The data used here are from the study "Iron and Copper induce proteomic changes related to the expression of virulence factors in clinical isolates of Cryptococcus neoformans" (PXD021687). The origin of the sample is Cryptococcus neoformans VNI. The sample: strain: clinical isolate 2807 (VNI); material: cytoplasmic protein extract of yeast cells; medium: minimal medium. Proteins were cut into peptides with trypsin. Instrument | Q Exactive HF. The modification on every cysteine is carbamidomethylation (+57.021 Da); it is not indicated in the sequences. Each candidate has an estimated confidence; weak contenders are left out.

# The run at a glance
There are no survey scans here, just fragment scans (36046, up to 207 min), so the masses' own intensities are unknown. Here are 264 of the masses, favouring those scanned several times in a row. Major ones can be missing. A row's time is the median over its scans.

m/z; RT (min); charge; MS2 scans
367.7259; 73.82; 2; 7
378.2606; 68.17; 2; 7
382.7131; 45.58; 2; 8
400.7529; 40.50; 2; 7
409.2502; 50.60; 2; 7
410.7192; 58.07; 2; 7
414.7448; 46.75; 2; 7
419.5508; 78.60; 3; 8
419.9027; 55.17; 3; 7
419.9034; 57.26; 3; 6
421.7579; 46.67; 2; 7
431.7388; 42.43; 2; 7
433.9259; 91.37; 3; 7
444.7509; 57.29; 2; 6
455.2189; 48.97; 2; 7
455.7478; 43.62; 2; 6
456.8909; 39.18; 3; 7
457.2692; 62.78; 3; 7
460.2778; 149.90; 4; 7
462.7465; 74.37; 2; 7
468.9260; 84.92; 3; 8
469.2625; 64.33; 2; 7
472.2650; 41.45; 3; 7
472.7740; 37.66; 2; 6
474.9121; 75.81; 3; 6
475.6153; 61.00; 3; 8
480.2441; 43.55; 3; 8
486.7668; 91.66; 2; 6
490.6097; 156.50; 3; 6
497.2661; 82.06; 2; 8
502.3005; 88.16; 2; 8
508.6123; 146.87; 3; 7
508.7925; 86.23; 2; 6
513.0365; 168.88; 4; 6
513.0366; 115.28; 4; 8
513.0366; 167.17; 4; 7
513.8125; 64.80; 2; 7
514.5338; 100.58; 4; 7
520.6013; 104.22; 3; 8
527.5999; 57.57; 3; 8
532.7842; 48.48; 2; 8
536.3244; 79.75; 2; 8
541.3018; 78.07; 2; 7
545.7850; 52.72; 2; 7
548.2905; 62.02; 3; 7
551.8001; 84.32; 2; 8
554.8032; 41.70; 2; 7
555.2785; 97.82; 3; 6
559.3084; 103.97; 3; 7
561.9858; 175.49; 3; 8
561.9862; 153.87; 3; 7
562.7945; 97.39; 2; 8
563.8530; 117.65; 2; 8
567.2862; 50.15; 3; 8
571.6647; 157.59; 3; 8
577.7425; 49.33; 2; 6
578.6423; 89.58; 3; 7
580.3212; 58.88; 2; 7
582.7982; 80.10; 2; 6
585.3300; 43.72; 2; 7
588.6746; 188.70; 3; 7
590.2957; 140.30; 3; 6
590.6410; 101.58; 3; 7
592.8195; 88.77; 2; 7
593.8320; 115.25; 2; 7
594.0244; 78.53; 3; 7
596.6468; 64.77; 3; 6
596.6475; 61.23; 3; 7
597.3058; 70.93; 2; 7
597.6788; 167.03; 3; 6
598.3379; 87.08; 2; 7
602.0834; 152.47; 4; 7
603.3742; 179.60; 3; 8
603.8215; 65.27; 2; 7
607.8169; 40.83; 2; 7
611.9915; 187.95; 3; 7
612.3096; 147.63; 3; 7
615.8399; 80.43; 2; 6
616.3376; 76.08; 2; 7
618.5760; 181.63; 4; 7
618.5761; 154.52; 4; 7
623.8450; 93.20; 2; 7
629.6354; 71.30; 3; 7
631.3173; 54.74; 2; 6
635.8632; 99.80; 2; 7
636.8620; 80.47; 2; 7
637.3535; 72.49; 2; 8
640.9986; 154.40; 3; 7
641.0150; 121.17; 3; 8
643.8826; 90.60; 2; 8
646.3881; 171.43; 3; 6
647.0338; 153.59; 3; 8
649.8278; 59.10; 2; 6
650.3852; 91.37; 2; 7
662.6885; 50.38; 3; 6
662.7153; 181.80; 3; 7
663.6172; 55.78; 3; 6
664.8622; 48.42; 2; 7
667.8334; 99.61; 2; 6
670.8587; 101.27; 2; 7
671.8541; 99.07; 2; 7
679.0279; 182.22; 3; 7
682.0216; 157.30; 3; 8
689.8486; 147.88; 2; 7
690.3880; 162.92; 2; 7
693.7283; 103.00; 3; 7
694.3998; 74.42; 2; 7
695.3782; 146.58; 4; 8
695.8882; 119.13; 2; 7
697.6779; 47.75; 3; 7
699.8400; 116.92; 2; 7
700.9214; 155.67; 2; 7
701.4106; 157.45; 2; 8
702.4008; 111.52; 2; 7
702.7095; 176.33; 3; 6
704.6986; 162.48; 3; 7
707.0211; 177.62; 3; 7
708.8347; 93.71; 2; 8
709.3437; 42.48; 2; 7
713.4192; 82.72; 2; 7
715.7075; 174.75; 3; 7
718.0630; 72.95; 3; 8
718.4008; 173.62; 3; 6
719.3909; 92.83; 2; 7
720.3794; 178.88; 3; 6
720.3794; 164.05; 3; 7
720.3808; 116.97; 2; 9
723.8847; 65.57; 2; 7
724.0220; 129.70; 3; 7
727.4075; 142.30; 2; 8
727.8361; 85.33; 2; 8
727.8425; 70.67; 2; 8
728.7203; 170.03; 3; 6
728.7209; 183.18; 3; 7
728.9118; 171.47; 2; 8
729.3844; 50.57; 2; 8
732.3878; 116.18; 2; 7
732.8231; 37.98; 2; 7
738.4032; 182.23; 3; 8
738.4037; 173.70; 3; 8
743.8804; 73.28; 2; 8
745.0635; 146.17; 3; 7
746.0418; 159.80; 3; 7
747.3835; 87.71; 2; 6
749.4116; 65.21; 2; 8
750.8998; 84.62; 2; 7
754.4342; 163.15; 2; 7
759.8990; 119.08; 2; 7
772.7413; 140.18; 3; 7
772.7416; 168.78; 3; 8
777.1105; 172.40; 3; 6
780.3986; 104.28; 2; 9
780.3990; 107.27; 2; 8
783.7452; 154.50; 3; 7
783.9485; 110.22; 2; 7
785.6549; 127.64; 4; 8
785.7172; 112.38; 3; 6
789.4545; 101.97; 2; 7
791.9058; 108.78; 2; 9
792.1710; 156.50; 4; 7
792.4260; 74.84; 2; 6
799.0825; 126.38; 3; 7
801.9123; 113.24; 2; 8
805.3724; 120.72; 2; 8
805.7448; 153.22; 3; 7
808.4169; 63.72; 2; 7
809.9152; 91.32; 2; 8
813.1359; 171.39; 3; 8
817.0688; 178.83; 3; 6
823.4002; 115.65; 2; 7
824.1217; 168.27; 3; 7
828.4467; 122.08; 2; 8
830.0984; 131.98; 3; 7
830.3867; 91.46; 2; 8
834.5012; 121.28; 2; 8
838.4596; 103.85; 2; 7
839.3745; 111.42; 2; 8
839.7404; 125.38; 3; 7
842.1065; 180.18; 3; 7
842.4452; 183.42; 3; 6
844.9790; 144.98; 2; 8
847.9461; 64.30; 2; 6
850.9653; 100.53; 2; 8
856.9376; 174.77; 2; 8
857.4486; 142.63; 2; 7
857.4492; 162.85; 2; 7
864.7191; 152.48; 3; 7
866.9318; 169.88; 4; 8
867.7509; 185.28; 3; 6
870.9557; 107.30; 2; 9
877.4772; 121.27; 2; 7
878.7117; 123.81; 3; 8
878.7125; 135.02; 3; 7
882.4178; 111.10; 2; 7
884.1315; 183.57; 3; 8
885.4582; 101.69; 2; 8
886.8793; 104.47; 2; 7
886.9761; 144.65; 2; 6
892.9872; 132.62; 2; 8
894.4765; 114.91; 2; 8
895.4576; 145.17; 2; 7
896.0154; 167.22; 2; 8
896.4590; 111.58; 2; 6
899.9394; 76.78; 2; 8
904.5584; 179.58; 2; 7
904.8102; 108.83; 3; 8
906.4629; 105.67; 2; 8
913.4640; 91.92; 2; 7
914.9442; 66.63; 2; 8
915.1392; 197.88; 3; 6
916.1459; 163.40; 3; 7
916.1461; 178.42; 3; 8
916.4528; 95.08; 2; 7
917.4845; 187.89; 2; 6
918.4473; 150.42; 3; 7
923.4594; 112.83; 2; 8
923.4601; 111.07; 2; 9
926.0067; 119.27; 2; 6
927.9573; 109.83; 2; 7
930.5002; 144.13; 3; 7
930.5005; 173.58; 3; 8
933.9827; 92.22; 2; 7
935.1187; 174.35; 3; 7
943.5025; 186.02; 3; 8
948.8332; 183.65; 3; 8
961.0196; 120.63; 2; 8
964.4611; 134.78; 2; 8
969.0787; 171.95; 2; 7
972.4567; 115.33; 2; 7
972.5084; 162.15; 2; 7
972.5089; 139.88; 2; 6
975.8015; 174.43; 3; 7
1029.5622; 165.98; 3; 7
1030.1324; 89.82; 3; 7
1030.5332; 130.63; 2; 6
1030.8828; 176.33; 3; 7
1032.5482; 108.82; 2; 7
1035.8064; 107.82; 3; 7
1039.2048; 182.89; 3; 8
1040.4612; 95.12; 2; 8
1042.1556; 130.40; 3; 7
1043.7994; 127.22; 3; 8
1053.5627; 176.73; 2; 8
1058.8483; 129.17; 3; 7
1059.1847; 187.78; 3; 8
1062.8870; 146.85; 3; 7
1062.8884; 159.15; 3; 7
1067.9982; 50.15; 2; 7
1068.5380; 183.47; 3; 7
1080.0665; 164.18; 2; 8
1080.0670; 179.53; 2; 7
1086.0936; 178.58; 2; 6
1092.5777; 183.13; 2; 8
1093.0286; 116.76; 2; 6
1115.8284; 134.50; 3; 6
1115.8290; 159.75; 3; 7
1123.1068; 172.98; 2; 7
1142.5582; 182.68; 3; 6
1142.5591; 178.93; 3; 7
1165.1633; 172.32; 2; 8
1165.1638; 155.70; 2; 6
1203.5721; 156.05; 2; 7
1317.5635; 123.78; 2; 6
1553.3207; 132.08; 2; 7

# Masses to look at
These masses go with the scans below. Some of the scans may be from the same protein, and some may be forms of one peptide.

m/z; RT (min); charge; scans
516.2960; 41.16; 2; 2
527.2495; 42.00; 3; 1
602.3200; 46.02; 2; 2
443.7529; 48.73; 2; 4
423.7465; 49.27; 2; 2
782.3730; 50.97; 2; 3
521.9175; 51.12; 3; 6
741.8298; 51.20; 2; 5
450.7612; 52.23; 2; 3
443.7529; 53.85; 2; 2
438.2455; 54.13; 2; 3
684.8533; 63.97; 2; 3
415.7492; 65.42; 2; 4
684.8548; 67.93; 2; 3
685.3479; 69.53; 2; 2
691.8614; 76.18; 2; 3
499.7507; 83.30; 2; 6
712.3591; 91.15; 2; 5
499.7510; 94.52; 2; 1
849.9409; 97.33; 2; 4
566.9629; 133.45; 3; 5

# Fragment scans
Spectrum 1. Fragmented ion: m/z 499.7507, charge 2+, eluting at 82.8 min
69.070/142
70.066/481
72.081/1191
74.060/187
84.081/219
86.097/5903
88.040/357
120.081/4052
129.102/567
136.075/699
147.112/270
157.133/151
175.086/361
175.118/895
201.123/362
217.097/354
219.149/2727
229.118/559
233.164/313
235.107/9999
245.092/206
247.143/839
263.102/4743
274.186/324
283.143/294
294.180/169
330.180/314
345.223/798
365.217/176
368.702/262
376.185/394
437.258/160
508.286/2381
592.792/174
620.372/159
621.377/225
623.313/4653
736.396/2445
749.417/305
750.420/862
Interpreted peaks: a2 = 235.11, imm L/I = 86.10, b2 = 263.10, y5 = 623.31, imm F = 120.08, y6 = 736.40, y4 = 508.29, imm V = 72.08, y1 = 175.12, y3 = 345.22, imm Y = 136.08, int. ID = 229.12, b3 = 376.19, int. ID-CO = 201.12, a1 = 88.04, y2 = 274.19, y6++ = 368.70, b2-H2O = 245.09
Peptide call: DFIDYAVR
Est. probability: 99%
Protein: 40S ribosomal protein S3 (CNAG_00116, J9VD88)

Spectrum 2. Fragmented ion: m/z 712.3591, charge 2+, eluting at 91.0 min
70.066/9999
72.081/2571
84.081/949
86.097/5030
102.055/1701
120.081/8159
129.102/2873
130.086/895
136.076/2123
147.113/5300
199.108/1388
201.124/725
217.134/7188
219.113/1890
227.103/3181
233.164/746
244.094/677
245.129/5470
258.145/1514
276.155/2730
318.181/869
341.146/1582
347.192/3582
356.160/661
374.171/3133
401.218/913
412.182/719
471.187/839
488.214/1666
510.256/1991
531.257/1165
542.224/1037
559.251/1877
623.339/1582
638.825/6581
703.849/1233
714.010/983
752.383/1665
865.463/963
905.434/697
Interpreted peaks: imm P = 70.07, imm F = 120.08, a2 = 217.13, y11++ = 638.83, b2 = 245.13, y1 = 147.11, imm L/I = 86.10, y3 = 347.19, int. PE = 227.10, b3 = 374.17, y1-H2O = 129.10, y2 = 276.16, imm Y = 136.08, y4 = 510.26, b5 = 559.25, imm E = 102.06, b4 = 488.21, y6 = 752.38, int. PEN = 341.15, y5 = 623.34, y2-H2O = 258.15, int. PE-CO = 199.11, parent-NH3++ = 703.85, a5 = 531.26, b5-NH3 = 542.22, y7 = 865.46, imm K-NH3 = 84.08, y1-NH3 = 130.09, b4-NH3 = 471.19, int. PENA = 412.18, int. EN = 244.09, b3-H2O = 356.16
Peptide call: FPENALELYAEK
Est. probability: 99%
Protein: 40S ribosomal protein S3 (CNAG_00116, J9VD88)

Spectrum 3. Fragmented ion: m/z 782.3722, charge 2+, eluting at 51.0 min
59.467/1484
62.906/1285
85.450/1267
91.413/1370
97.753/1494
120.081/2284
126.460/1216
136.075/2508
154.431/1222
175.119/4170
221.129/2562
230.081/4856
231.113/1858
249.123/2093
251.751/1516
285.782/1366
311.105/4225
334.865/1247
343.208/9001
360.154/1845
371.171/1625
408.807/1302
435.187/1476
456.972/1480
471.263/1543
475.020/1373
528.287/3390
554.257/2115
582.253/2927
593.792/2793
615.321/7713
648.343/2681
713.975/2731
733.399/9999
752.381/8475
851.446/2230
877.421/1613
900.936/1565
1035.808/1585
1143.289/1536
Interpreted peaks: y3 = 343.21, y7 = 752.38, y6 = 615.32, y1 = 175.12, y5 = 528.29, b5 = 582.25, y11++ = 593.79, a2 = 221.13, imm F = 120.08, y8 = 851.45, a5 = 554.26, b2 = 249.12, b2-H2O = 231.11, b3-H2O = 360.15, y4 = 471.26, b4 = 435.19
Peptide call: FTEGFMVHSGQPAR
Est. probability: 99%
Protein: 40S ribosomal protein S3 (CNAG_00116, J9VD88)

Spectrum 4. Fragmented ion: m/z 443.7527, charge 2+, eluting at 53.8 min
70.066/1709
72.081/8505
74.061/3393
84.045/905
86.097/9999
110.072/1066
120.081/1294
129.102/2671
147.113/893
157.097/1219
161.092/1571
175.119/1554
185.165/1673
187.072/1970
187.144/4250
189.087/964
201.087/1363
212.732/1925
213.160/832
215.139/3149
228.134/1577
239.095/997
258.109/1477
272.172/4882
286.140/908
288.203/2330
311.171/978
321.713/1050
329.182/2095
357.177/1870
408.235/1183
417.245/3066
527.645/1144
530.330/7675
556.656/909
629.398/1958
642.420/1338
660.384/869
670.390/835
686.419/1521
Interpreted peaks: imm L/I = 86.10, imm V = 72.08, y4 = 530.33, y3 = 417.25, int. GV-CO = 129.10, y2 = 288.20, a4 = 329.18, int. EG = 187.07, y5 = 629.40, b4 = 357.18, int. VI-CO = 185.17, y1 = 175.12, y6 = 686.42, b3 = 258.11, b2 = 201.09, int. GV = 157.10, y7++ = 408.24, int. EGV = 286.14, imm E-H2O = 84.05, int. VI = 213.16
Peptide call: AEGVIEIR
Est. probability: 99%
Protein: 40S ribosomal protein S3 (CNAG_00116, J9VD88)

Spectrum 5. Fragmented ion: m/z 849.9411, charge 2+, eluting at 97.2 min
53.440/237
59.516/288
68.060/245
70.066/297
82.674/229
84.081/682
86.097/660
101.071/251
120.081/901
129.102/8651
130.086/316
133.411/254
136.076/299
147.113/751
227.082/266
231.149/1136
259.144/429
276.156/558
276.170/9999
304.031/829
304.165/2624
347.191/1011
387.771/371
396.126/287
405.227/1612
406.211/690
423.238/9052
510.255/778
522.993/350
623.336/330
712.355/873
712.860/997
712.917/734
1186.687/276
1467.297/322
Compared with scan 2, this peptide measures about 275.16 Da heavier. Recurring here: that scan's y1, y2, y3, y4 and y5.
Interpreted peaks: b2 = 276.17, b3 = 423.24, y1-H2O = 129.10, b3-H2O = 405.23, y3 = 347.19, imm F = 120.08, y4 = 510.26, y1 = 147.11, b3-NH3 = 406.21, imm K-NH3 = 84.08, imm L/I = 86.10, y2 = 276.16, b2-NH3 = 259.14, y5 = 623.34, y1-NH3 = 130.09, imm Y = 136.08, imm P = 70.07
Peptide call: FKFPENALELYAEK
Est. probability: 99%
Protein: 40S ribosomal protein S3 (CNAG_00116, J9VD88)

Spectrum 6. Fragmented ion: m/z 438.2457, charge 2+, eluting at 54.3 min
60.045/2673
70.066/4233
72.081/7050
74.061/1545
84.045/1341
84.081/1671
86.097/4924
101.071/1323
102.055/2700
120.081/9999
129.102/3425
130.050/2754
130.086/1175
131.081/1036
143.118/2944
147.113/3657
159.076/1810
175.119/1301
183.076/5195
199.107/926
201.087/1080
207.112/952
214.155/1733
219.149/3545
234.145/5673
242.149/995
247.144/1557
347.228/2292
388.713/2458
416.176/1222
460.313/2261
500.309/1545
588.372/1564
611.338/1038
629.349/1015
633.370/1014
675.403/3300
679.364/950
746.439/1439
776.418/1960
Interpreted peaks: y2 = 234.15, b2-H2O = 183.08, imm L/I = 86.10, y1 = 147.11, y1-H2O = 129.10, y6 = 675.40, b1 = 130.05, a1 = 102.06, imm S = 60.05, y3 = 347.23, y4 = 460.31, imm K-NH3 = 84.08, y5 = 588.37, y7 = 746.44, imm Q-NH3 = 84.05, imm Q = 101.07, b4 = 416.18, y1-NH3 = 130.09, b2 = 201.09
Peptide call: (+42.01)-SASQIISK
Est. probability: 99%
Protein: 40S ribosomal protein S3 (CNAG_00116, J9VD88)

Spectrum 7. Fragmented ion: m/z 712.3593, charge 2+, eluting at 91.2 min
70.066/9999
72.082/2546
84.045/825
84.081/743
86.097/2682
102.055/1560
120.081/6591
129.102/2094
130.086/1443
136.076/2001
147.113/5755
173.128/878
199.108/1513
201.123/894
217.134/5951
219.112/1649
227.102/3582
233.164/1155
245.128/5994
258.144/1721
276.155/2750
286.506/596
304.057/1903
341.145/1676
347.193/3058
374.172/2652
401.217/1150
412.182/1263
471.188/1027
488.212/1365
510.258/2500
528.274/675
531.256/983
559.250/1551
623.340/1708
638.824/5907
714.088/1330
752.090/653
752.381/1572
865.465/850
Same precursor as scan 2 and at about the same time. Recurring here: scan 2's y1, y2, y3, y4, y5, y6, y7 and y11++.
Interpreted peaks: imm P = 70.07, imm F = 120.08, b2 = 245.13, a2 = 217.13, y11++ = 638.82, y1 = 147.11, int. PE = 227.10, y3 = 347.19, y2 = 276.16, imm L/I = 86.10, b3 = 374.17, y4 = 510.26, y1-H2O = 129.10, imm Y = 136.08, y2-H2O = 258.14, y5 = 623.34, int. PEN = 341.15, y6 = 752.38, imm E = 102.06, b5 = 559.25, int. PE-CO = 199.11, y1-NH3 = 130.09, b4 = 488.21, int. PENA = 412.18, b4-NH3 = 471.19, a5 = 531.26, y7 = 865.47, imm E-H2O = 84.05, imm K-NH3 = 84.08
Peptide call: FPENALELYAEK
Est. probability: 99%
Protein: 40S ribosomal protein S3 (CNAG_00116, J9VD88)

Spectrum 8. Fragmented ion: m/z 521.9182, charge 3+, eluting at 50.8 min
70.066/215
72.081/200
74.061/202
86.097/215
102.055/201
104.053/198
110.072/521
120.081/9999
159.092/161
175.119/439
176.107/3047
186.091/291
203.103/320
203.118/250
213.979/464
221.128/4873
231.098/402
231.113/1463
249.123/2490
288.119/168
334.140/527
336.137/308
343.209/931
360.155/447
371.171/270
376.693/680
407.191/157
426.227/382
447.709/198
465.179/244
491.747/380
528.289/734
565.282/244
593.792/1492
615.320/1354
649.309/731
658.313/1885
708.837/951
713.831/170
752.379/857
Same neutral mass as scan 3, at another charge and at about the same time. The peaks in common include scan 3's b2, y1, y3, y5, y6, y7 and y11++.
Interpreted peaks: imm F = 120.08, a2 = 221.13, b2 = 249.12, y12++ = 658.31, y11++ = 593.79, b2-H2O = 231.11, y6 = 615.32, y13++ = 708.84, y3 = 343.21, y7 = 752.38, y5 = 528.29, y12-H2O++ = 649.31, y7++ = 376.69, int. EGF = 334.14, imm H = 110.07, b3-H2O = 360.16, y1 = 175.12, int. TE = 231.10, y8++ = 426.23, y9++ = 491.75, int. TE-CO = 203.10, int. GFM = 336.14, int. EGFM = 465.18, y10++ = 565.28, imm P = 70.07, imm T = 74.06, imm E = 102.06, imm V = 72.08, imm M = 104.05, int. TEG = 288.12
Peptide call: FTEGFMVHSGQPAR
Est. probability: 99%
Protein: 40S ribosomal protein S3 (CNAG_00116, J9VD88)

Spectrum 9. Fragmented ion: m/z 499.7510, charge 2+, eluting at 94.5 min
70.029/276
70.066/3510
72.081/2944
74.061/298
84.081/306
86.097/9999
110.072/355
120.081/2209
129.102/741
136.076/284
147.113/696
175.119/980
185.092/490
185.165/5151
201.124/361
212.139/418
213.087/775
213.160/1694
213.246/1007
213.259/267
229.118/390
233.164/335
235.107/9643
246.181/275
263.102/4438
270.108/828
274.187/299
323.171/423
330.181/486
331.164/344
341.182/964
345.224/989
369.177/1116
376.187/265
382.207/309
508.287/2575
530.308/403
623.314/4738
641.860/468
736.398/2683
Same precursor as scan 1, but 12 min later. Shared peaks include that scan's b2, b3, y1, y2, y3, y4, y5 and y6.
Interpreted peaks: imm L/I = 86.10, a2 = 235.11, y5 = 623.31, b2 = 263.10, imm V = 72.08, y6 = 736.40, y4 = 508.29, imm F = 120.08, y3 = 345.22, y1 = 175.12, int. ID = 229.12, int. ID-CO = 201.12, y2 = 274.19, imm Y = 136.08, b3 = 376.19
Peptide call: DFIDYAVR
Est. probability: 99%
Protein: 40S ribosomal protein S3 (CNAG_00116, J9VD88)

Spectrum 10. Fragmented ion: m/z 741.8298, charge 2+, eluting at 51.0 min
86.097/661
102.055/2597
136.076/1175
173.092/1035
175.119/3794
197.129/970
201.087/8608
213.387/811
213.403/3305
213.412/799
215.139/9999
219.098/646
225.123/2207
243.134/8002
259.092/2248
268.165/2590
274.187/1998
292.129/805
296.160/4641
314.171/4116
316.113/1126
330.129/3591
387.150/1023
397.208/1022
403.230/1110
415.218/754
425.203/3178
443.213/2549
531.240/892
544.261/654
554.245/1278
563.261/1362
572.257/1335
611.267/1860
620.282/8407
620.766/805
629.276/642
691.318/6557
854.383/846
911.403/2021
Interpreted peaks: a2 = 215.14, int. AE = 201.09, y5 = 620.28, b2 = 243.13, y6 = 691.32, b3-H2O = 296.16, b3 = 314.17, y1 = 175.12, int. AEE = 330.13, b4-H2O = 425.20, a1 = 102.06, b4 = 443.21, int. EE = 259.09, b2-H2O = 225.12, y8 = 911.40, y2 = 274.19, b6-H2O = 611.27, y4 = 563.26, b5 = 572.26, b5-H2O = 554.25, imm Y = 136.08, int. EEG = 316.11, y3 = 403.23, int. AE-CO = 173.09, int. AEEG = 387.15, y7 = 854.38, int. GYA = 292.13, y11++ = 620.77, a4 = 415.22, imm L/I = 86.10, a5 = 544.26, b6 = 629.28
Peptide call: ELAEEGYAGCEVR
Est. probability: 99%
Protein: 40S ribosomal protein S3 (CNAG_00116, J9VD88)

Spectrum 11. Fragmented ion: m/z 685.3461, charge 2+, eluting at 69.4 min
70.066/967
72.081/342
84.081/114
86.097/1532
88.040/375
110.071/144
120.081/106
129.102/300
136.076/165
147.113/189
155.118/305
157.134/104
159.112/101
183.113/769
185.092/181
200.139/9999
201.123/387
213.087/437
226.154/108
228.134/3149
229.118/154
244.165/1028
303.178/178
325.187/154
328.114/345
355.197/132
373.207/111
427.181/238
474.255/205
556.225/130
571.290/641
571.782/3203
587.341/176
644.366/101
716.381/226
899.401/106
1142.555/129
Interpreted peaks: a2 = 200.14, y10++ = 571.78, b2 = 228.13, imm L/I = 86.10, y2 = 244.17, imm P = 70.07, int. PD = 213.09, int. VQ(+0.98)-CO = 201.12, imm D = 88.04, int. PDD = 328.11, imm V = 72.08, y1-H2O = 129.10, int. PDDV = 427.18, y6 = 716.38, y4 = 474.26, y1 = 147.11, int. PD-CO = 185.09, y5 = 587.34, b3 = 325.19, int. VQ(+0.98) = 229.12, y3-H2O = 355.20, int. PDDVQ(+0.98) = 556.23, y10 = 1142.56, imm K-NH3 = 84.08, y3 = 373.21, y2-H2O = 226.15
Peptide call: NLPDDVQ(+0.98)ITEPK
Est. probability: 95%
Protein: 40S ribosomal protein S3 (CNAG_00116, J9VD88)

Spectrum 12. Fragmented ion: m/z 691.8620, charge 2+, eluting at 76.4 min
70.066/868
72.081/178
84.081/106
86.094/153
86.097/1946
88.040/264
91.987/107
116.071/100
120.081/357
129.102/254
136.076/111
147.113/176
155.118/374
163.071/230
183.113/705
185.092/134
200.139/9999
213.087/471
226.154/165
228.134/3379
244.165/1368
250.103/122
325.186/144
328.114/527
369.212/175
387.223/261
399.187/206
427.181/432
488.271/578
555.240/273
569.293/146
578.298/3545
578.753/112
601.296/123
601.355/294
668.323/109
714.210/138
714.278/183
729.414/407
Compared with scan 11, this peptide measures about 13.03 Da heavier. Recurring here: scan 11's b2, b3, y1 and y2. Shifted by that mass, divided by the ion's charge: scan 11's y6 to 729.41, y10++ to 578.30.
Interpreted peaks: a2 = 200.14, y10++ = 578.30, b2 = 228.13, imm L/I = 86.10, y2 = 244.17, imm P = 70.07, y4 = 488.27, int. PDD = 328.11, int. PD = 213.09, int. PDDV = 427.18, y6 = 729.41, y5 = 601.36, b5 = 555.24, imm D = 88.04, y3 = 387.22, y1-H2O = 129.10, imm V = 72.08, y1 = 147.11, y3-H2O = 369.21, y2-H2O = 226.15, y10-H2O++ = 569.29, b3 = 325.19, int. PD-CO = 185.09, int. PDDVQI = 668.32, imm K-NH3 = 84.08
Peptide call: NLPDDVQITE(+14.02)PK
Est. probability: 90%
Protein: 40S ribosomal protein S3 (CNAG_00116, J9VD88)

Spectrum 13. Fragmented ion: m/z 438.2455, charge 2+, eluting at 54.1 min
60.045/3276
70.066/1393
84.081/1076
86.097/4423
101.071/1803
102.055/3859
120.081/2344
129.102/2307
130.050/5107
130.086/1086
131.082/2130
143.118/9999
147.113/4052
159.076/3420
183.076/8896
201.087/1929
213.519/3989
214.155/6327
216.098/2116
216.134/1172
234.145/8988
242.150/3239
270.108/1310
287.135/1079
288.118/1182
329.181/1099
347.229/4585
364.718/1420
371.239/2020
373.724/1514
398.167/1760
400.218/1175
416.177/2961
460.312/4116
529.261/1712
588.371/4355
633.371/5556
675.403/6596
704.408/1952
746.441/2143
Same precursor as scan 6 and at about the same time. Recurring here: scan 6's b4, y1, y2, y3, y4, y5, y6 and y7.
Interpreted peaks: y2 = 234.15, b2-H2O = 183.08, y6 = 675.40, int. QI-CO = 214.16, b1 = 130.05, y3 = 347.23, imm L/I = 86.10, y5 = 588.37, y4 = 460.31, y1 = 147.11, a1 = 102.06, int. AS = 159.08, imm S = 60.05, int. QI = 242.15, b4 = 416.18, y1-H2O = 129.10, y7 = 746.44, int. AS-CO = 131.08, int. SQ = 216.10, b2 = 201.09, imm Q = 101.07, b4-H2O = 398.17, b5 = 529.26, y7++ = 373.72, y7-H2O++ = 364.72, b3-H2O = 270.11, b3 = 288.12, int. ASQI = 400.22, y2-H2O = 216.13, int. SQI = 329.18, y1-NH3 = 130.09, int. ASQ = 287.14, imm K-NH3 = 84.08
Peptide call: (+42.01)-SASQIISK
Est. probability: 99%
Protein: 40S ribosomal protein S3 (CNAG_00116, J9VD88)

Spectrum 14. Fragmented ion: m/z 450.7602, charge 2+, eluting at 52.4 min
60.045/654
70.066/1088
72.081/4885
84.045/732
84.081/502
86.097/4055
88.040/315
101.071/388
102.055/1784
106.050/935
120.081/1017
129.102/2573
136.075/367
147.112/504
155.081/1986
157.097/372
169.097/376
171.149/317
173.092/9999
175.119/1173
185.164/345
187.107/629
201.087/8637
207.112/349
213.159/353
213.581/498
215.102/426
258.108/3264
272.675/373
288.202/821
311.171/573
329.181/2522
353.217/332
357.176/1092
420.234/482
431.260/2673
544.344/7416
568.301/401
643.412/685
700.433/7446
Compared with scan 4, this peptide measures about 14.01 Da heavier. Recurring here: that scan's b2, b3, b4, y1 and y2. Moved by the same mass: scan 4's y3 to 431.26, y4 to 544.34, y5 to 643.41, y6 to 700.43.
Interpreted peaks: a2 = 173.09, b2 = 201.09, y6 = 700.43, y4 = 544.34, imm V = 72.08, imm L/I = 86.10, b3 = 258.11, y3 = 431.26, int. GV-CO = 129.10, a4 = 329.18, imm E = 102.06, y1 = 175.12, b4 = 357.18, y2 = 288.20, imm E-H2O = 84.05, y5 = 643.41, y4++ = 272.68, int. GV = 157.10, int. VI = 213.16, int. VI-CO = 185.16
Peptide call: AEGVIE(+14.02)IR
Est. probability: 90%
Protein: 40S ribosomal protein S3 (CNAG_00116, J9VD88)

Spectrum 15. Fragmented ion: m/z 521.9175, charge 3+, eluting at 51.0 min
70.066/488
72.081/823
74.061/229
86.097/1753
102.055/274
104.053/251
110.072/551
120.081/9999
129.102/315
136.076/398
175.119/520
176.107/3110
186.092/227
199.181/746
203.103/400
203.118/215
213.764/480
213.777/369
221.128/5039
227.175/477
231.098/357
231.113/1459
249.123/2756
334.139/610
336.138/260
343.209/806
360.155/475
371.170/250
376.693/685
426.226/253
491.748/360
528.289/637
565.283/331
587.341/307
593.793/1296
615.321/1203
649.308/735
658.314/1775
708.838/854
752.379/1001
Same neutral mass as scan 3, at another charge and at about the same time. Recurring here: scan 3's b2, y1, y3, y5, y6, y7 and y11++.
Interpreted peaks: imm F = 120.08, a2 = 221.13, b2 = 249.12, y12++ = 658.31, b2-H2O = 231.11, y11++ = 593.79, y6 = 615.32, y7 = 752.38, y13++ = 708.84, imm V = 72.08, y3 = 343.21, y12-H2O++ = 649.31, y7++ = 376.69, y5 = 528.29, int. EGF = 334.14, imm H = 110.07, y1 = 175.12, imm P = 70.07, b3-H2O = 360.16, int. TE-CO = 203.10, y9++ = 491.75, int. TE = 231.10, y10++ = 565.28, imm E = 102.06, int. GFM = 336.14, y8++ = 426.23, imm M = 104.05, imm T = 74.06
Peptide call: FTEGFMVHSGQPAR
Est. probability: 99%
Protein: 40S ribosomal protein S3 (CNAG_00116, J9VD88)

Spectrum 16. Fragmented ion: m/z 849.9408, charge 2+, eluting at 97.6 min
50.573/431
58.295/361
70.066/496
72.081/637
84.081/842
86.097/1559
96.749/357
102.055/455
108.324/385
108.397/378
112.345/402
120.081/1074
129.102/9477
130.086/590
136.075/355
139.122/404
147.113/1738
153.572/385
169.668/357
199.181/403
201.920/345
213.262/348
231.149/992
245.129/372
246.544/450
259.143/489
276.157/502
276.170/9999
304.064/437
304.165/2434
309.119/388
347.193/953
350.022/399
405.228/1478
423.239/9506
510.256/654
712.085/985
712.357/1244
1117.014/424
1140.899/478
The same precursor as scan 5 and at about the same time. The peaks in common include scan 5's b2, b3, y1, y2, y3 and y4.
Interpreted peaks: b2 = 276.17, b3 = 423.24, y1-H2O = 129.10, y1 = 147.11, imm L/I = 86.10, b3-H2O = 405.23, imm F = 120.08, y3 = 347.19, imm K-NH3 = 84.08, y4 = 510.26, y1-NH3 = 130.09, y2 = 276.16, imm P = 70.07, b2-NH3 = 259.14, imm E = 102.06, int. FP = 245.13, imm Y = 136.08
Peptide call: FKFPENALELYAEK
Est. probability: 90%
Protein: 40S ribosomal protein S3 (CNAG_00116, J9VD88)

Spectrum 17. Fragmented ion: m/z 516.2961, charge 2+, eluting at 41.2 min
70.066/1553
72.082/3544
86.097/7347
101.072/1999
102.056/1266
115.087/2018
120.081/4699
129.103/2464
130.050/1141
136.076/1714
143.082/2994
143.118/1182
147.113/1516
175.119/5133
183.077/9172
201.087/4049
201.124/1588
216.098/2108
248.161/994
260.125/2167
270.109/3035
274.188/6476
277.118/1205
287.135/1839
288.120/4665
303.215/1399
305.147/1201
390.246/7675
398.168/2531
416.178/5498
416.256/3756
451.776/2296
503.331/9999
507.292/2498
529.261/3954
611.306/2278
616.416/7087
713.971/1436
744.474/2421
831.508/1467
Against scan 6, this peptide measures about 156.10 Da heavier. Recurring here: scan 6's b1, b2 and b4. Shifted by that mass: that scan's y1 to 303.22 (y2 here), y2 to 390.25 (y3 here), y3 to 503.33 (y4 here), y4 to 616.42 (y5 here), y5 to 744.47 (y6 here).
Interpreted peaks: y4 = 503.33, b2-H2O = 183.08, y3 = 390.25, imm L/I = 86.10, y5 = 616.42, b4 = 416.18, y1 = 175.12, b3 = 288.12, b2 = 201.09, b5 = 529.26, y7++ = 416.26, b3-H2O = 270.11, b4-H2O = 398.17, parent-H2O++ = 507.29, y6 = 744.47, y8++ = 451.78, a3 = 260.13, int. SQ = 216.10, imm Q = 101.07, int. ASQ = 287.14, int. IS = 201.12, y7 = 831.51, y2 = 303.22, a1 = 102.06, b1 = 130.05
Peptide call: (+42.01)-SASQIISKR
Est. probability: 99%
Protein: 40S ribosomal protein S3 (CNAG_00116, J9VD88)

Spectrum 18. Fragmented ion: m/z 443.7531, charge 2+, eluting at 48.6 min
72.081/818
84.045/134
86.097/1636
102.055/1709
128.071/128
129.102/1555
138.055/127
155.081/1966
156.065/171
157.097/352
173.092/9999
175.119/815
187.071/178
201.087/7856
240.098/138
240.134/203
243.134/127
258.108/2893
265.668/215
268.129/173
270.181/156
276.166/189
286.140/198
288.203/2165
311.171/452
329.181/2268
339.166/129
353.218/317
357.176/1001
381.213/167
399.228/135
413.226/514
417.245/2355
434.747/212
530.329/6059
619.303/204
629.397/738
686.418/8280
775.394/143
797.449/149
Same precursor as scan 4, but 5 min earlier. Shared peaks include scan 4's b3, b4, y1, y2, y3, y4, y5 and y6.
Interpreted peaks: a2 = 173.09, y6 = 686.42, b2 = 201.09, y4 = 530.33, b3 = 258.11, y3 = 417.25, a4 = 329.18, y2 = 288.20, imm E = 102.06, imm L/I = 86.10, int. GV-CO = 129.10, b4 = 357.18, imm V = 72.08, y1 = 175.12, y5 = 629.40, int. GV = 157.10, y4++ = 265.67, parent-H2O++ = 434.75, int. EGV = 286.14, int. EG = 187.07, int. EGV-H2O = 268.13, int. GVI = 270.18, y7-H2O = 797.45, b3-H2O = 240.10, imm E-H2O = 84.05, b4-H2O = 339.17, int. IE = 243.13
Peptide call: AEGVIEIR
Est. probability: 99%
Protein: 40S ribosomal protein S3 (CNAG_00116, J9VD88)

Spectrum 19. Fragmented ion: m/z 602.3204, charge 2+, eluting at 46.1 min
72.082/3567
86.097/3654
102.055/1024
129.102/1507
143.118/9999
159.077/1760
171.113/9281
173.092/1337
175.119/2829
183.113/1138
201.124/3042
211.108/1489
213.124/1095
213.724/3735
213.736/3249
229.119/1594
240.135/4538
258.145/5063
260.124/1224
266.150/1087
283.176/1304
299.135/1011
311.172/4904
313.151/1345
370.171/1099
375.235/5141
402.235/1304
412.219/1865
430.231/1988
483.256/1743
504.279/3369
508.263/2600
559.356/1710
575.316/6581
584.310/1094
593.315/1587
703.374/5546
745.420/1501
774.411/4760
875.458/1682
Interpreted peaks: a2 = 143.12, b2 = 171.11, y5 = 575.32, y6 = 703.37, y3 = 375.24, b3 = 258.15, b4-H2O = 311.17, y7 = 774.41, b3-H2O = 240.14, imm L/I = 86.10, y4 = 504.28, int. LS = 201.12, y1 = 175.12, y10-H2O++ = 508.26, b5 = 430.23, b5-H2O = 412.22, int. SA = 159.08, b6-H2O = 483.26, y8 = 875.46, parent-H2O++ = 593.32, int. AT = 173.09, a5 = 402.24, int. SAT = 260.12, int. LS-H2O = 183.11, imm E = 102.06
Peptide call: GLSATAQAESLR
Est. probability: 99%
Protein: 40S ribosomal protein S3 (CNAG_00116, J9VD88)

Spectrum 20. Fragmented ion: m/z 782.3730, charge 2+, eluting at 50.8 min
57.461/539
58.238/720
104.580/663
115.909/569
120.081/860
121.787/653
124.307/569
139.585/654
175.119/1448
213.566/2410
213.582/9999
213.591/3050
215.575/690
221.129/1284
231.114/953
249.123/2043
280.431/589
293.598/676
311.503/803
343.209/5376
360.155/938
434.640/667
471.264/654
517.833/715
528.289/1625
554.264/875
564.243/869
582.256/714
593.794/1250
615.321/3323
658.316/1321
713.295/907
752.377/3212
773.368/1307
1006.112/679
The same neutral mass as scan 15, in a different charge state and at about the same time. The peaks in common include scan 15's b2, y1, y3, y5, y6, y7, y11++ and y12++.
Interpreted peaks: y3 = 343.21, y6 = 615.32, y7 = 752.38, b2 = 249.12, y5 = 528.29, y1 = 175.12, y12++ = 658.32, parent-H2O++ = 773.37, a2 = 221.13, y11++ = 593.79, b2-H2O = 231.11, b3-H2O = 360.16, b6 = 713.30, a5 = 554.26, b5-H2O = 564.24, imm F = 120.08, b5 = 582.26, y4 = 471.26
Peptide call: FTEGFMVHSGQPAR
Est. probability: 99%
Protein: 40S ribosomal protein S3 (CNAG_00116, J9VD88)

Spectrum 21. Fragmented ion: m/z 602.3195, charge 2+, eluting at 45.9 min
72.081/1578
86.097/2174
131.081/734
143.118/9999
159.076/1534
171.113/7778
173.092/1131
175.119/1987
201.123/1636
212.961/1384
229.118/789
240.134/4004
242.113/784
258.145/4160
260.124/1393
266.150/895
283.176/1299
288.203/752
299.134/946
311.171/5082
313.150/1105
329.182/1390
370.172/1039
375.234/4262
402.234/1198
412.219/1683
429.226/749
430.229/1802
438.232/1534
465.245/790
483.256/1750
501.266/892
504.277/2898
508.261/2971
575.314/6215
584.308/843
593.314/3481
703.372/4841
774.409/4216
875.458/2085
The same precursor as scan 19 and at about the same time. The peaks in common include scan 19's b5, y1, y3, y4, y5, y6, y7 and y8.
Interpreted peaks: a2 = 143.12, b2 = 171.11, y5 = 575.31, b4-H2O = 311.17, y6 = 703.37, y3 = 375.23, y7 = 774.41, b3 = 258.15, b3-H2O = 240.13, parent-H2O++ = 593.31, y10-H2O++ = 508.26, y4 = 504.28, imm L/I = 86.10, y8 = 875.46, y1 = 175.12, b5 = 430.23, b6-H2O = 483.26, b5-H2O = 412.22, int. LS = 201.12, int. SA = 159.08, y8++ = 438.23, int. SAT = 260.12, b4 = 329.18, a5 = 402.23, int. AT = 173.09, b6 = 501.27, int. SAT-H2O = 242.11, y2 = 288.20, y8-H2O++ = 429.23, int. SA-CO = 131.08
Peptide call: GLSATAQAESLR
Est. probability: 99%
Protein: 40S ribosomal protein S3 (CNAG_00116, J9VD88)

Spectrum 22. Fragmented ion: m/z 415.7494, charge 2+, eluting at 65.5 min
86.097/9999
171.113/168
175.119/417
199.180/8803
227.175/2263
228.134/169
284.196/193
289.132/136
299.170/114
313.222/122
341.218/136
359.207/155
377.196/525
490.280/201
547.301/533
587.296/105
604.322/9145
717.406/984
Interpreted peaks: imm L/I = 86.10, y6 = 604.32, a2 = 199.18, b2 = 227.18, y7 = 717.41, y5 = 547.30, y3 = 377.20, y1 = 175.12, y4 = 490.28, b3 = 284.20, int. LGG = 228.13, int. LG = 171.11, y7++ = 359.21, y2-NH3 = 289.13, b4 = 341.22, a4 = 313.22, int. GGLA = 299.17, y6-NH3 = 587.30
Peptide call: LLGGLAMR
Est. probability: 99%
Protein: 40S ribosomal protein S3 (CNAG_00116, J9VD88)

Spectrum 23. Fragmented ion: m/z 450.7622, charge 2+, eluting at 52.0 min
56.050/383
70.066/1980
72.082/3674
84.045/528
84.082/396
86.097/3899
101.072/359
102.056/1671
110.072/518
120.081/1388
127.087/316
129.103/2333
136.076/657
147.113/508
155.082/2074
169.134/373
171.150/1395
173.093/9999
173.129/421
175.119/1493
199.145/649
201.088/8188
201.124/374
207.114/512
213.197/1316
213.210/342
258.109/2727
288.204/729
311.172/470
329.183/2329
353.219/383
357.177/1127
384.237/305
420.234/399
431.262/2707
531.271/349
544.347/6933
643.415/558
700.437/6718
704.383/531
Same precursor as scan 14 and at about the same time. Shared peaks include scan 14's b3, b4, y1, y2, y3, y4, y5 and y6.
Interpreted peaks: a2 = 173.09, b2 = 201.09, y4 = 544.35, y6 = 700.44, imm L/I = 86.10, imm V = 72.08, b3 = 258.11, y3 = 431.26, a4 = 329.18, imm E = 102.06, y1 = 175.12, b4 = 357.18, y2 = 288.20, y5 = 643.42, imm E-H2O = 84.05
Peptide call: AEGVIE(+14.02)IR
Est. probability: 90%
Protein: 40S ribosomal protein S3 (CNAG_00116, J9VD88)

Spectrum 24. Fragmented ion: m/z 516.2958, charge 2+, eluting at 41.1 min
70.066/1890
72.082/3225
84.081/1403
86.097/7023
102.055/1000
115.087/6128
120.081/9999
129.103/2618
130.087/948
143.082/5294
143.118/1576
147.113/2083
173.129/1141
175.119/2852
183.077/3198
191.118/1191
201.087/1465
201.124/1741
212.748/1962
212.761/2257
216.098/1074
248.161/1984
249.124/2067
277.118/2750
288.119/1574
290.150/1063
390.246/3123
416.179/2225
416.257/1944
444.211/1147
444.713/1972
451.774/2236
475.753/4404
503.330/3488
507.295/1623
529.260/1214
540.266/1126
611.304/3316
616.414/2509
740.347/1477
The same precursor as scan 17 and at about the same time. Shared peaks include scan 17's b4, b5, y1, y3, y4, y5, y7++ and y8++.
Interpreted peaks: imm L/I = 86.10, y4 = 503.33, b2-H2O = 183.08, y3 = 390.25, y1 = 175.12, y5 = 616.41, y8++ = 451.77, b4 = 416.18, y7++ = 416.26, parent-H2O++ = 507.30, b3 = 288.12, b2 = 201.09, imm K-NH3 = 84.08, b5 = 529.26, a1 = 102.06
Peptide call: (+42.01)-SASQIISKR
Est. probability: 99%
Protein: 40S ribosomal protein S3 (CNAG_00116, J9VD88)

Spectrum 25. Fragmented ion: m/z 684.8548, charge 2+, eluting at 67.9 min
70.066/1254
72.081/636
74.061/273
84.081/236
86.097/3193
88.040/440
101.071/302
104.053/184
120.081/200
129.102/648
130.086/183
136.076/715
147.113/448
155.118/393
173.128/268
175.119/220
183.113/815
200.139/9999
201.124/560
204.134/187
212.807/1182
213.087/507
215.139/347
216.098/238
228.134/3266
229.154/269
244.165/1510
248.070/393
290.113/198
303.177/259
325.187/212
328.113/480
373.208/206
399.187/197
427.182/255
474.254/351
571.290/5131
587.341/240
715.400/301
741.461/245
Against scan 11, the neutral mass is about 0.98 Da lighter. The peaks in common include scan 11's b2, b3, y1, y2, y3, y4 and y5. Shifted by that mass, divided by the ion's charge: scan 11's y6 to 715.40, y10++ to 571.29.
Interpreted peaks: a2 = 200.14, y10++ = 571.29, b2 = 228.13, imm L/I = 86.10, y2 = 244.17, imm P = 70.07, y1-H2O = 129.10, imm V = 72.08, int. PD = 213.09, int. PDD = 328.11, y1 = 147.11, imm D = 88.04, y4 = 474.25, int. IT = 215.14, imm Q = 101.07, y6 = 715.40, imm T = 74.06, int. PDDV = 427.18, y5 = 587.34, imm K-NH3 = 84.08, b3 = 325.19, y3 = 373.21, y1-NH3 = 130.09
Peptide call: NLPDDVQITEPK
Est. probability: 99%
Protein: 40S ribosomal protein S3 (CNAG_00116, J9VD88)

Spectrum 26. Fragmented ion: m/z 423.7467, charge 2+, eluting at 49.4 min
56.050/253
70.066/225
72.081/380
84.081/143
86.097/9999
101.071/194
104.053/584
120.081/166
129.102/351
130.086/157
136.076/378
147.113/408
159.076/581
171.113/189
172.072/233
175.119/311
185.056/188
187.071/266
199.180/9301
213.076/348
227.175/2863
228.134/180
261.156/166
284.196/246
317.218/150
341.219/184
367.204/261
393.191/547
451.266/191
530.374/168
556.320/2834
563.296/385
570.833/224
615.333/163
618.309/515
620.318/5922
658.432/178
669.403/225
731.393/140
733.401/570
Relative to scan 22, the neutral mass is about 15.99 Da heavier. The peaks in common include that scan's b2, b3, b4 and y1. Moved by the same mass, divided by the ion's charge: scan 22's y3 to 393.19, y5 to 563.30, y6 to 620.32, y7 to 733.40, y7++ to 367.20.
Interpreted peaks: imm L/I = 86.10, a2 = 199.18, y6 = 620.32, b2 = 227.18, y6-CH4SO = 556.32, imm M = 104.05, y7 = 733.40, y3 = 393.19, y5 = 563.30, y1 = 175.12, y7++ = 367.20, b3 = 284.20, y7-CH4SO = 669.40, int. LG = 171.11, b4 = 341.22, int. LGG = 228.13
Peptide call: LLGGLAM(+15.99)R
Est. probability: 99%
Protein: 40S ribosomal protein S3 (CNAG_00116, J9VD88)

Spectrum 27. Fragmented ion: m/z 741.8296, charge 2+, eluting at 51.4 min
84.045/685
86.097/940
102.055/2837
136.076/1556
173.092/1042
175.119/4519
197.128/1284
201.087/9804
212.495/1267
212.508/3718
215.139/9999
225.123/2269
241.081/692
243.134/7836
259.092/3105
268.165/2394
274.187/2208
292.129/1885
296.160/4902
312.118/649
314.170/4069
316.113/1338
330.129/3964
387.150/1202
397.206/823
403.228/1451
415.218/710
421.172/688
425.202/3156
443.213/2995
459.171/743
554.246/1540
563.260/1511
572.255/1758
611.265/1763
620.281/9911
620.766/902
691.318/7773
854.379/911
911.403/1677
The same precursor as scan 10 and at about the same time. The peaks in common include that scan's y2, y3, y4, y5, y6, y7, y8 and y11++.
Interpreted peaks: a2 = 215.14, y5 = 620.28, int. AE = 201.09, b2 = 243.13, y6 = 691.32, b3-H2O = 296.16, y1 = 175.12, b3 = 314.17, int. AEE = 330.13, b4-H2O = 425.20, int. EE = 259.09, b4 = 443.21, a1 = 102.06, b2-H2O = 225.12, y2 = 274.19, int. GYA = 292.13, b6-H2O = 611.27, b5 = 572.26, y8 = 911.40, imm Y = 136.08, b5-H2O = 554.25, y4 = 563.26, y3 = 403.23, int. EEG = 316.11, int. AEEG = 387.15, int. AE-CO = 173.09, imm L/I = 86.10, y7 = 854.38, y11++ = 620.77, a4 = 415.22, int. EE-H2O = 241.08, int. EGYA = 421.17, imm E-H2O = 84.05, int. AEE-H2O = 312.12
Peptide call: ELAEEGYAGCEVR
Est. probability: 99%
Protein: 40S ribosomal protein S3 (CNAG_00116, J9VD88)

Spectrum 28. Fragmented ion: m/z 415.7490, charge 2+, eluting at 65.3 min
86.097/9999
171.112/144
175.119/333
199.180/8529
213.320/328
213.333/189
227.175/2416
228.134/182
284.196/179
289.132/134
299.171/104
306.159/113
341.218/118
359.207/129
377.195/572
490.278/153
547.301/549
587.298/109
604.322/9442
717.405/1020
The same precursor as scan 22 and at about the same time. Shared peaks include that scan's b4, y1, y3, y4, y5, y6, y7 and y7++.
Interpreted peaks: imm L/I = 86.10, y6 = 604.32, a2 = 199.18, b2 = 227.18, y7 = 717.41, y3 = 377.20, y5 = 547.30, y1 = 175.12, int. LGG = 228.13, b3 = 284.20, y4 = 490.28, int. LG = 171.11, y2-NH3 = 289.13, y7++ = 359.21, b4 = 341.22, y2 = 306.16, y6-NH3 = 587.30, int. GGLA = 299.17
Peptide call: LLGGLAMR
Est. probability: 99%
Protein: 40S ribosomal protein S3 (CNAG_00116, J9VD88)

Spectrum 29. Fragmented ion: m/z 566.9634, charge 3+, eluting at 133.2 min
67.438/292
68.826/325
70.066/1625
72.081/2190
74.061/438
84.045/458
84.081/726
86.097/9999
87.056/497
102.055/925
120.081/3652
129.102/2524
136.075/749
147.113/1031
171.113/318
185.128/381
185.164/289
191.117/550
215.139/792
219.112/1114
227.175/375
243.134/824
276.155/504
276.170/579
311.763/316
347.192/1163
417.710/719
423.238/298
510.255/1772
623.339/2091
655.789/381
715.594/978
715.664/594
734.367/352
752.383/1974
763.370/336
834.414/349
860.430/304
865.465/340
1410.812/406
The same neutral mass as scan 5, at another charge, but 36 min later. Recurring here: that scan's b2, b3, y1, y2, y3, y4 and y5.
Interpreted peaks: imm L/I = 86.10, imm F = 120.08, y1-H2O = 129.10, y5 = 623.34, y6 = 752.38, y4 = 510.26, imm P = 70.07, y3 = 347.19, y1 = 147.11, imm E = 102.06, int. LE = 243.13, int. LE-CO = 215.14, imm Y = 136.08, imm K-NH3 = 84.08, b7++ = 417.71, b2 = 276.17, y2 = 276.16, imm N = 87.06, imm E-H2O = 84.05, y1++ = 74.06, int. AL = 185.13, y6-H2O = 734.37, b7 = 834.41, y7 = 865.47, b6 = 763.37, b3 = 423.24
Peptide call: FKFPENALELYAEK
Est. probability: 99%
Protein: 40S ribosomal protein S3 (CNAG_00116, J9VD88)

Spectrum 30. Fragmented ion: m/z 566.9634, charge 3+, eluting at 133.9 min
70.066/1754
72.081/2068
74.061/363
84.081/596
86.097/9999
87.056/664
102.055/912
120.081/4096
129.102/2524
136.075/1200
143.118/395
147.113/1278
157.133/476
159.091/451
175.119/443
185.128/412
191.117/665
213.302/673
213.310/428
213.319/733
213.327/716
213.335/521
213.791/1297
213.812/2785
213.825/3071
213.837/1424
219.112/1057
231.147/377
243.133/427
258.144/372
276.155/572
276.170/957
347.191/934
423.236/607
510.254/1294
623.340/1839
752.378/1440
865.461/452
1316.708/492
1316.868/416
The same precursor as scan 29. The peaks in common include that scan's y1, y1++, y2, y3, y4, y5, y6 and y7.
Interpreted peaks: imm L/I = 86.10, imm F = 120.08, y1-H2O = 129.10, y5 = 623.34, imm P = 70.07, y6 = 752.38, y4 = 510.25, y1 = 147.11, imm Y = 136.08, b2 = 276.17, y3 = 347.19, imm E = 102.06, imm N = 87.06, b3 = 423.24, imm K-NH3 = 84.08, y2 = 276.16, int. AL-CO = 157.13, y7 = 865.46, int. LE = 243.13, int. AL = 185.13, y2-H2O = 258.14, y1++ = 74.06
Peptide call: FKFPENALELYAEK
Est. probability: 99%
Protein: 40S ribosomal protein S3 (CNAG_00116, J9VD88)

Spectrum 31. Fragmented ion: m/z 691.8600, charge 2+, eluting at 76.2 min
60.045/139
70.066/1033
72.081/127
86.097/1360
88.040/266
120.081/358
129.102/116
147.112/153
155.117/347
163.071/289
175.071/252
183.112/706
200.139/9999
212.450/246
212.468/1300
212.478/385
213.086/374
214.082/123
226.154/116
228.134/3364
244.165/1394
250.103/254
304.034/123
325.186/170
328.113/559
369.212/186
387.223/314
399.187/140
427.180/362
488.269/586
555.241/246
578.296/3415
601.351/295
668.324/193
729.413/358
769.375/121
The same precursor as scan 12 and at about the same time. The peaks in common include that scan's b5, y1, y2, y3, y4, y5, y6 and y10++.
Interpreted peaks: a2 = 200.14, y10++ = 578.30, b2 = 228.13, y2 = 244.17, imm L/I = 86.10, imm P = 70.07, y4 = 488.27, int. PDD = 328.11, int. PD = 213.09, int. PDDV = 427.18, y6 = 729.41, y3 = 387.22, y5 = 601.35, imm D = 88.04, b5 = 555.24, int. PDDVQI = 668.32, y3-H2O = 369.21, b3 = 325.19, y1 = 147.11, imm V = 72.08, y1-H2O = 129.10, y2-H2O = 226.15
Peptide call: NLPDDVQITE(+14.02)PK
Est. probability: 90%
Protein: 40S ribosomal protein S3 (CNAG_00116, J9VD88)

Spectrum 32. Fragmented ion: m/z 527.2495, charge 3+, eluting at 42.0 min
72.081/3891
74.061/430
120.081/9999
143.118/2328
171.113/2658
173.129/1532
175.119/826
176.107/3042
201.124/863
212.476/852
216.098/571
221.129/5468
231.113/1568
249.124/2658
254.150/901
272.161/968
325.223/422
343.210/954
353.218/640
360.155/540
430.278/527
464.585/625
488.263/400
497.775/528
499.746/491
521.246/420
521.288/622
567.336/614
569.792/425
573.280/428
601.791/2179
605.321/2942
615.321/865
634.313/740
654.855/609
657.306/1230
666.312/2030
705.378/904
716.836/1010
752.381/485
Relative to scan 8, the neutral mass is about 15.99 Da heavier. The peaks in common include that scan's b2, y1, y3, y6 and y7. Shifted by that mass, divided by the ion's charge: scan 8's y9++ to 499.75, y10++ to 573.28, y11++ to 601.79, y12++ to 666.31, y13++ to 716.84.
Interpreted peaks: imm F = 120.08, a2 = 221.13, imm V = 72.08, b2 = 249.12, y11++ = 601.79, y12++ = 666.31, b2-H2O = 231.11, y12-H2O++ = 657.31, y13++ = 716.84, y3 = 343.21, y6 = 615.32, y1 = 175.12, y12-CH4SO++ = 634.31, b3-H2O = 360.16, y9++ = 499.75, y7 = 752.38, imm T = 74.06, y10++ = 573.28, y11-CH4SO++ = 569.79, parent-H2O+++ = 521.25
Peptide call: FTEGFM(+15.99)VHSGQPAR
Est. probability: 99%
Protein: 40S ribosomal protein S3 (CNAG_00116, J9VD88)

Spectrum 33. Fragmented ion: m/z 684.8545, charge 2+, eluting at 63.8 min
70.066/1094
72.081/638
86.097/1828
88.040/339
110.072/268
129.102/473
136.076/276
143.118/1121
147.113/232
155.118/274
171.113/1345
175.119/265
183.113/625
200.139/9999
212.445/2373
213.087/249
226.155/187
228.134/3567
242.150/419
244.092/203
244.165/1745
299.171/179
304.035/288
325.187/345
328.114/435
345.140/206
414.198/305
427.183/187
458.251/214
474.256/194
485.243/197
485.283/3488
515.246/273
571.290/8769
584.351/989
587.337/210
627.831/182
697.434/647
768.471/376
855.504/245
Same precursor as scan 25, but 4 min earlier. Shared peaks include scan 25's b2, b3, y1, y2, y4, y5 and y10++.
Interpreted peaks: a2 = 200.14, y10++ = 571.29, b2 = 228.13, imm L/I = 86.10, y2 = 244.17, imm P = 70.07, imm V = 72.08, y1-H2O = 129.10, int. PDD = 328.11, int. QI = 242.15, b3 = 325.19, imm D = 88.04, int. PD = 213.09, y1 = 147.11, y5 = 587.34, y4 = 474.26, int. PDDV = 427.18, y2-H2O = 226.16, y11++ = 627.83
Peptide call: NLPDDVQITEPK
Est. probability: 99%
Protein: 40S ribosomal protein S3 (CNAG_00116, J9VD88)

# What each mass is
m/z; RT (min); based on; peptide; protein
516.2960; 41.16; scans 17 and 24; (+42.01)-SASQIISKR; 40S ribosomal protein S3 (J9VD88)
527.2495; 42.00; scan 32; FTEGFM(+15.99)VHSGQPAR; 40S ribosomal protein S3 (J9VD88)
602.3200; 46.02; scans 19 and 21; GLSATAQAESLR; 40S ribosomal protein S3 (J9VD88)
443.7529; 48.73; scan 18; AEGVIEIR; 40S ribosomal protein S3 (J9VD88)
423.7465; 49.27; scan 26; LLGGLAM(+15.99)R; 40S ribosomal protein S3 (J9VD88)
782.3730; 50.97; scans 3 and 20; FTEGFMVHSGQPAR; 40S ribosomal protein S3 (J9VD88)
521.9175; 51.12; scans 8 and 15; FTEGFMVHSGQPAR; 40S ribosomal protein S3 (J9VD88)
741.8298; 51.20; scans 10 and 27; ELAEEGYAGCEVR; 40S ribosomal protein S3 (J9VD88)
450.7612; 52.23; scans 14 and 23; AEGVIE(+14.02)IR; 40S ribosomal protein S3 (J9VD88)
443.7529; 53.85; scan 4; AEGVIEIR; 40S ribosomal protein S3 (J9VD88)
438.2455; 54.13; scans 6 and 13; (+42.01)-SASQIISK; 40S ribosomal protein S3 (J9VD88)
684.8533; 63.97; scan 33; NLPDDVQITEPK; 40S ribosomal protein S3 (J9VD88)
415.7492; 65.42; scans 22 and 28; LLGGLAMR; 40S ribosomal protein S3 (J9VD88)
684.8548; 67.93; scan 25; NLPDDVQITEPK; 40S ribosomal protein S3 (J9VD88)
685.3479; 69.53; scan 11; NLPDDVQ(+0.98)ITEPK; 40S ribosomal protein S3 (J9VD88)
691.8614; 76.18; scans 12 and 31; NLPDDVQITE(+14.02)PK; 40S ribosomal protein S3 (J9VD88)
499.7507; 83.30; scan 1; DFIDYAVR; 40S ribosomal protein S3 (J9VD88)
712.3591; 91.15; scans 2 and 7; FPENALELYAEK; 40S ribosomal protein S3 (J9VD88)
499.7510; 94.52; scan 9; DFIDYAVR; 40S ribosomal protein S3 (J9VD88)
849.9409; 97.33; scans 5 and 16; FKFPENALELYAEK; 40S ribosomal protein S3 (J9VD88)
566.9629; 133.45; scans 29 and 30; FKFPENALELYAEK; 40S ribosomal protein S3 (J9VD88)

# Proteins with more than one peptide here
- Scans 1, 2, 3, 4, 5, 6, 7, 8, 9, 10, 11, 12, 13, 14, 15, 16, 17, 18, 19, 20, 21, 22, 23, 24, 25, 26, 27, 28, 29, 30, 31, 32 and 33: 11 peptides of 40S ribosomal protein S3 (CNAG_00116, J9VD88). These scans cover residues 2-10, 30-42, 79-92, 97-108, 111-118, 154-175 and 205-224 of its 252 residues.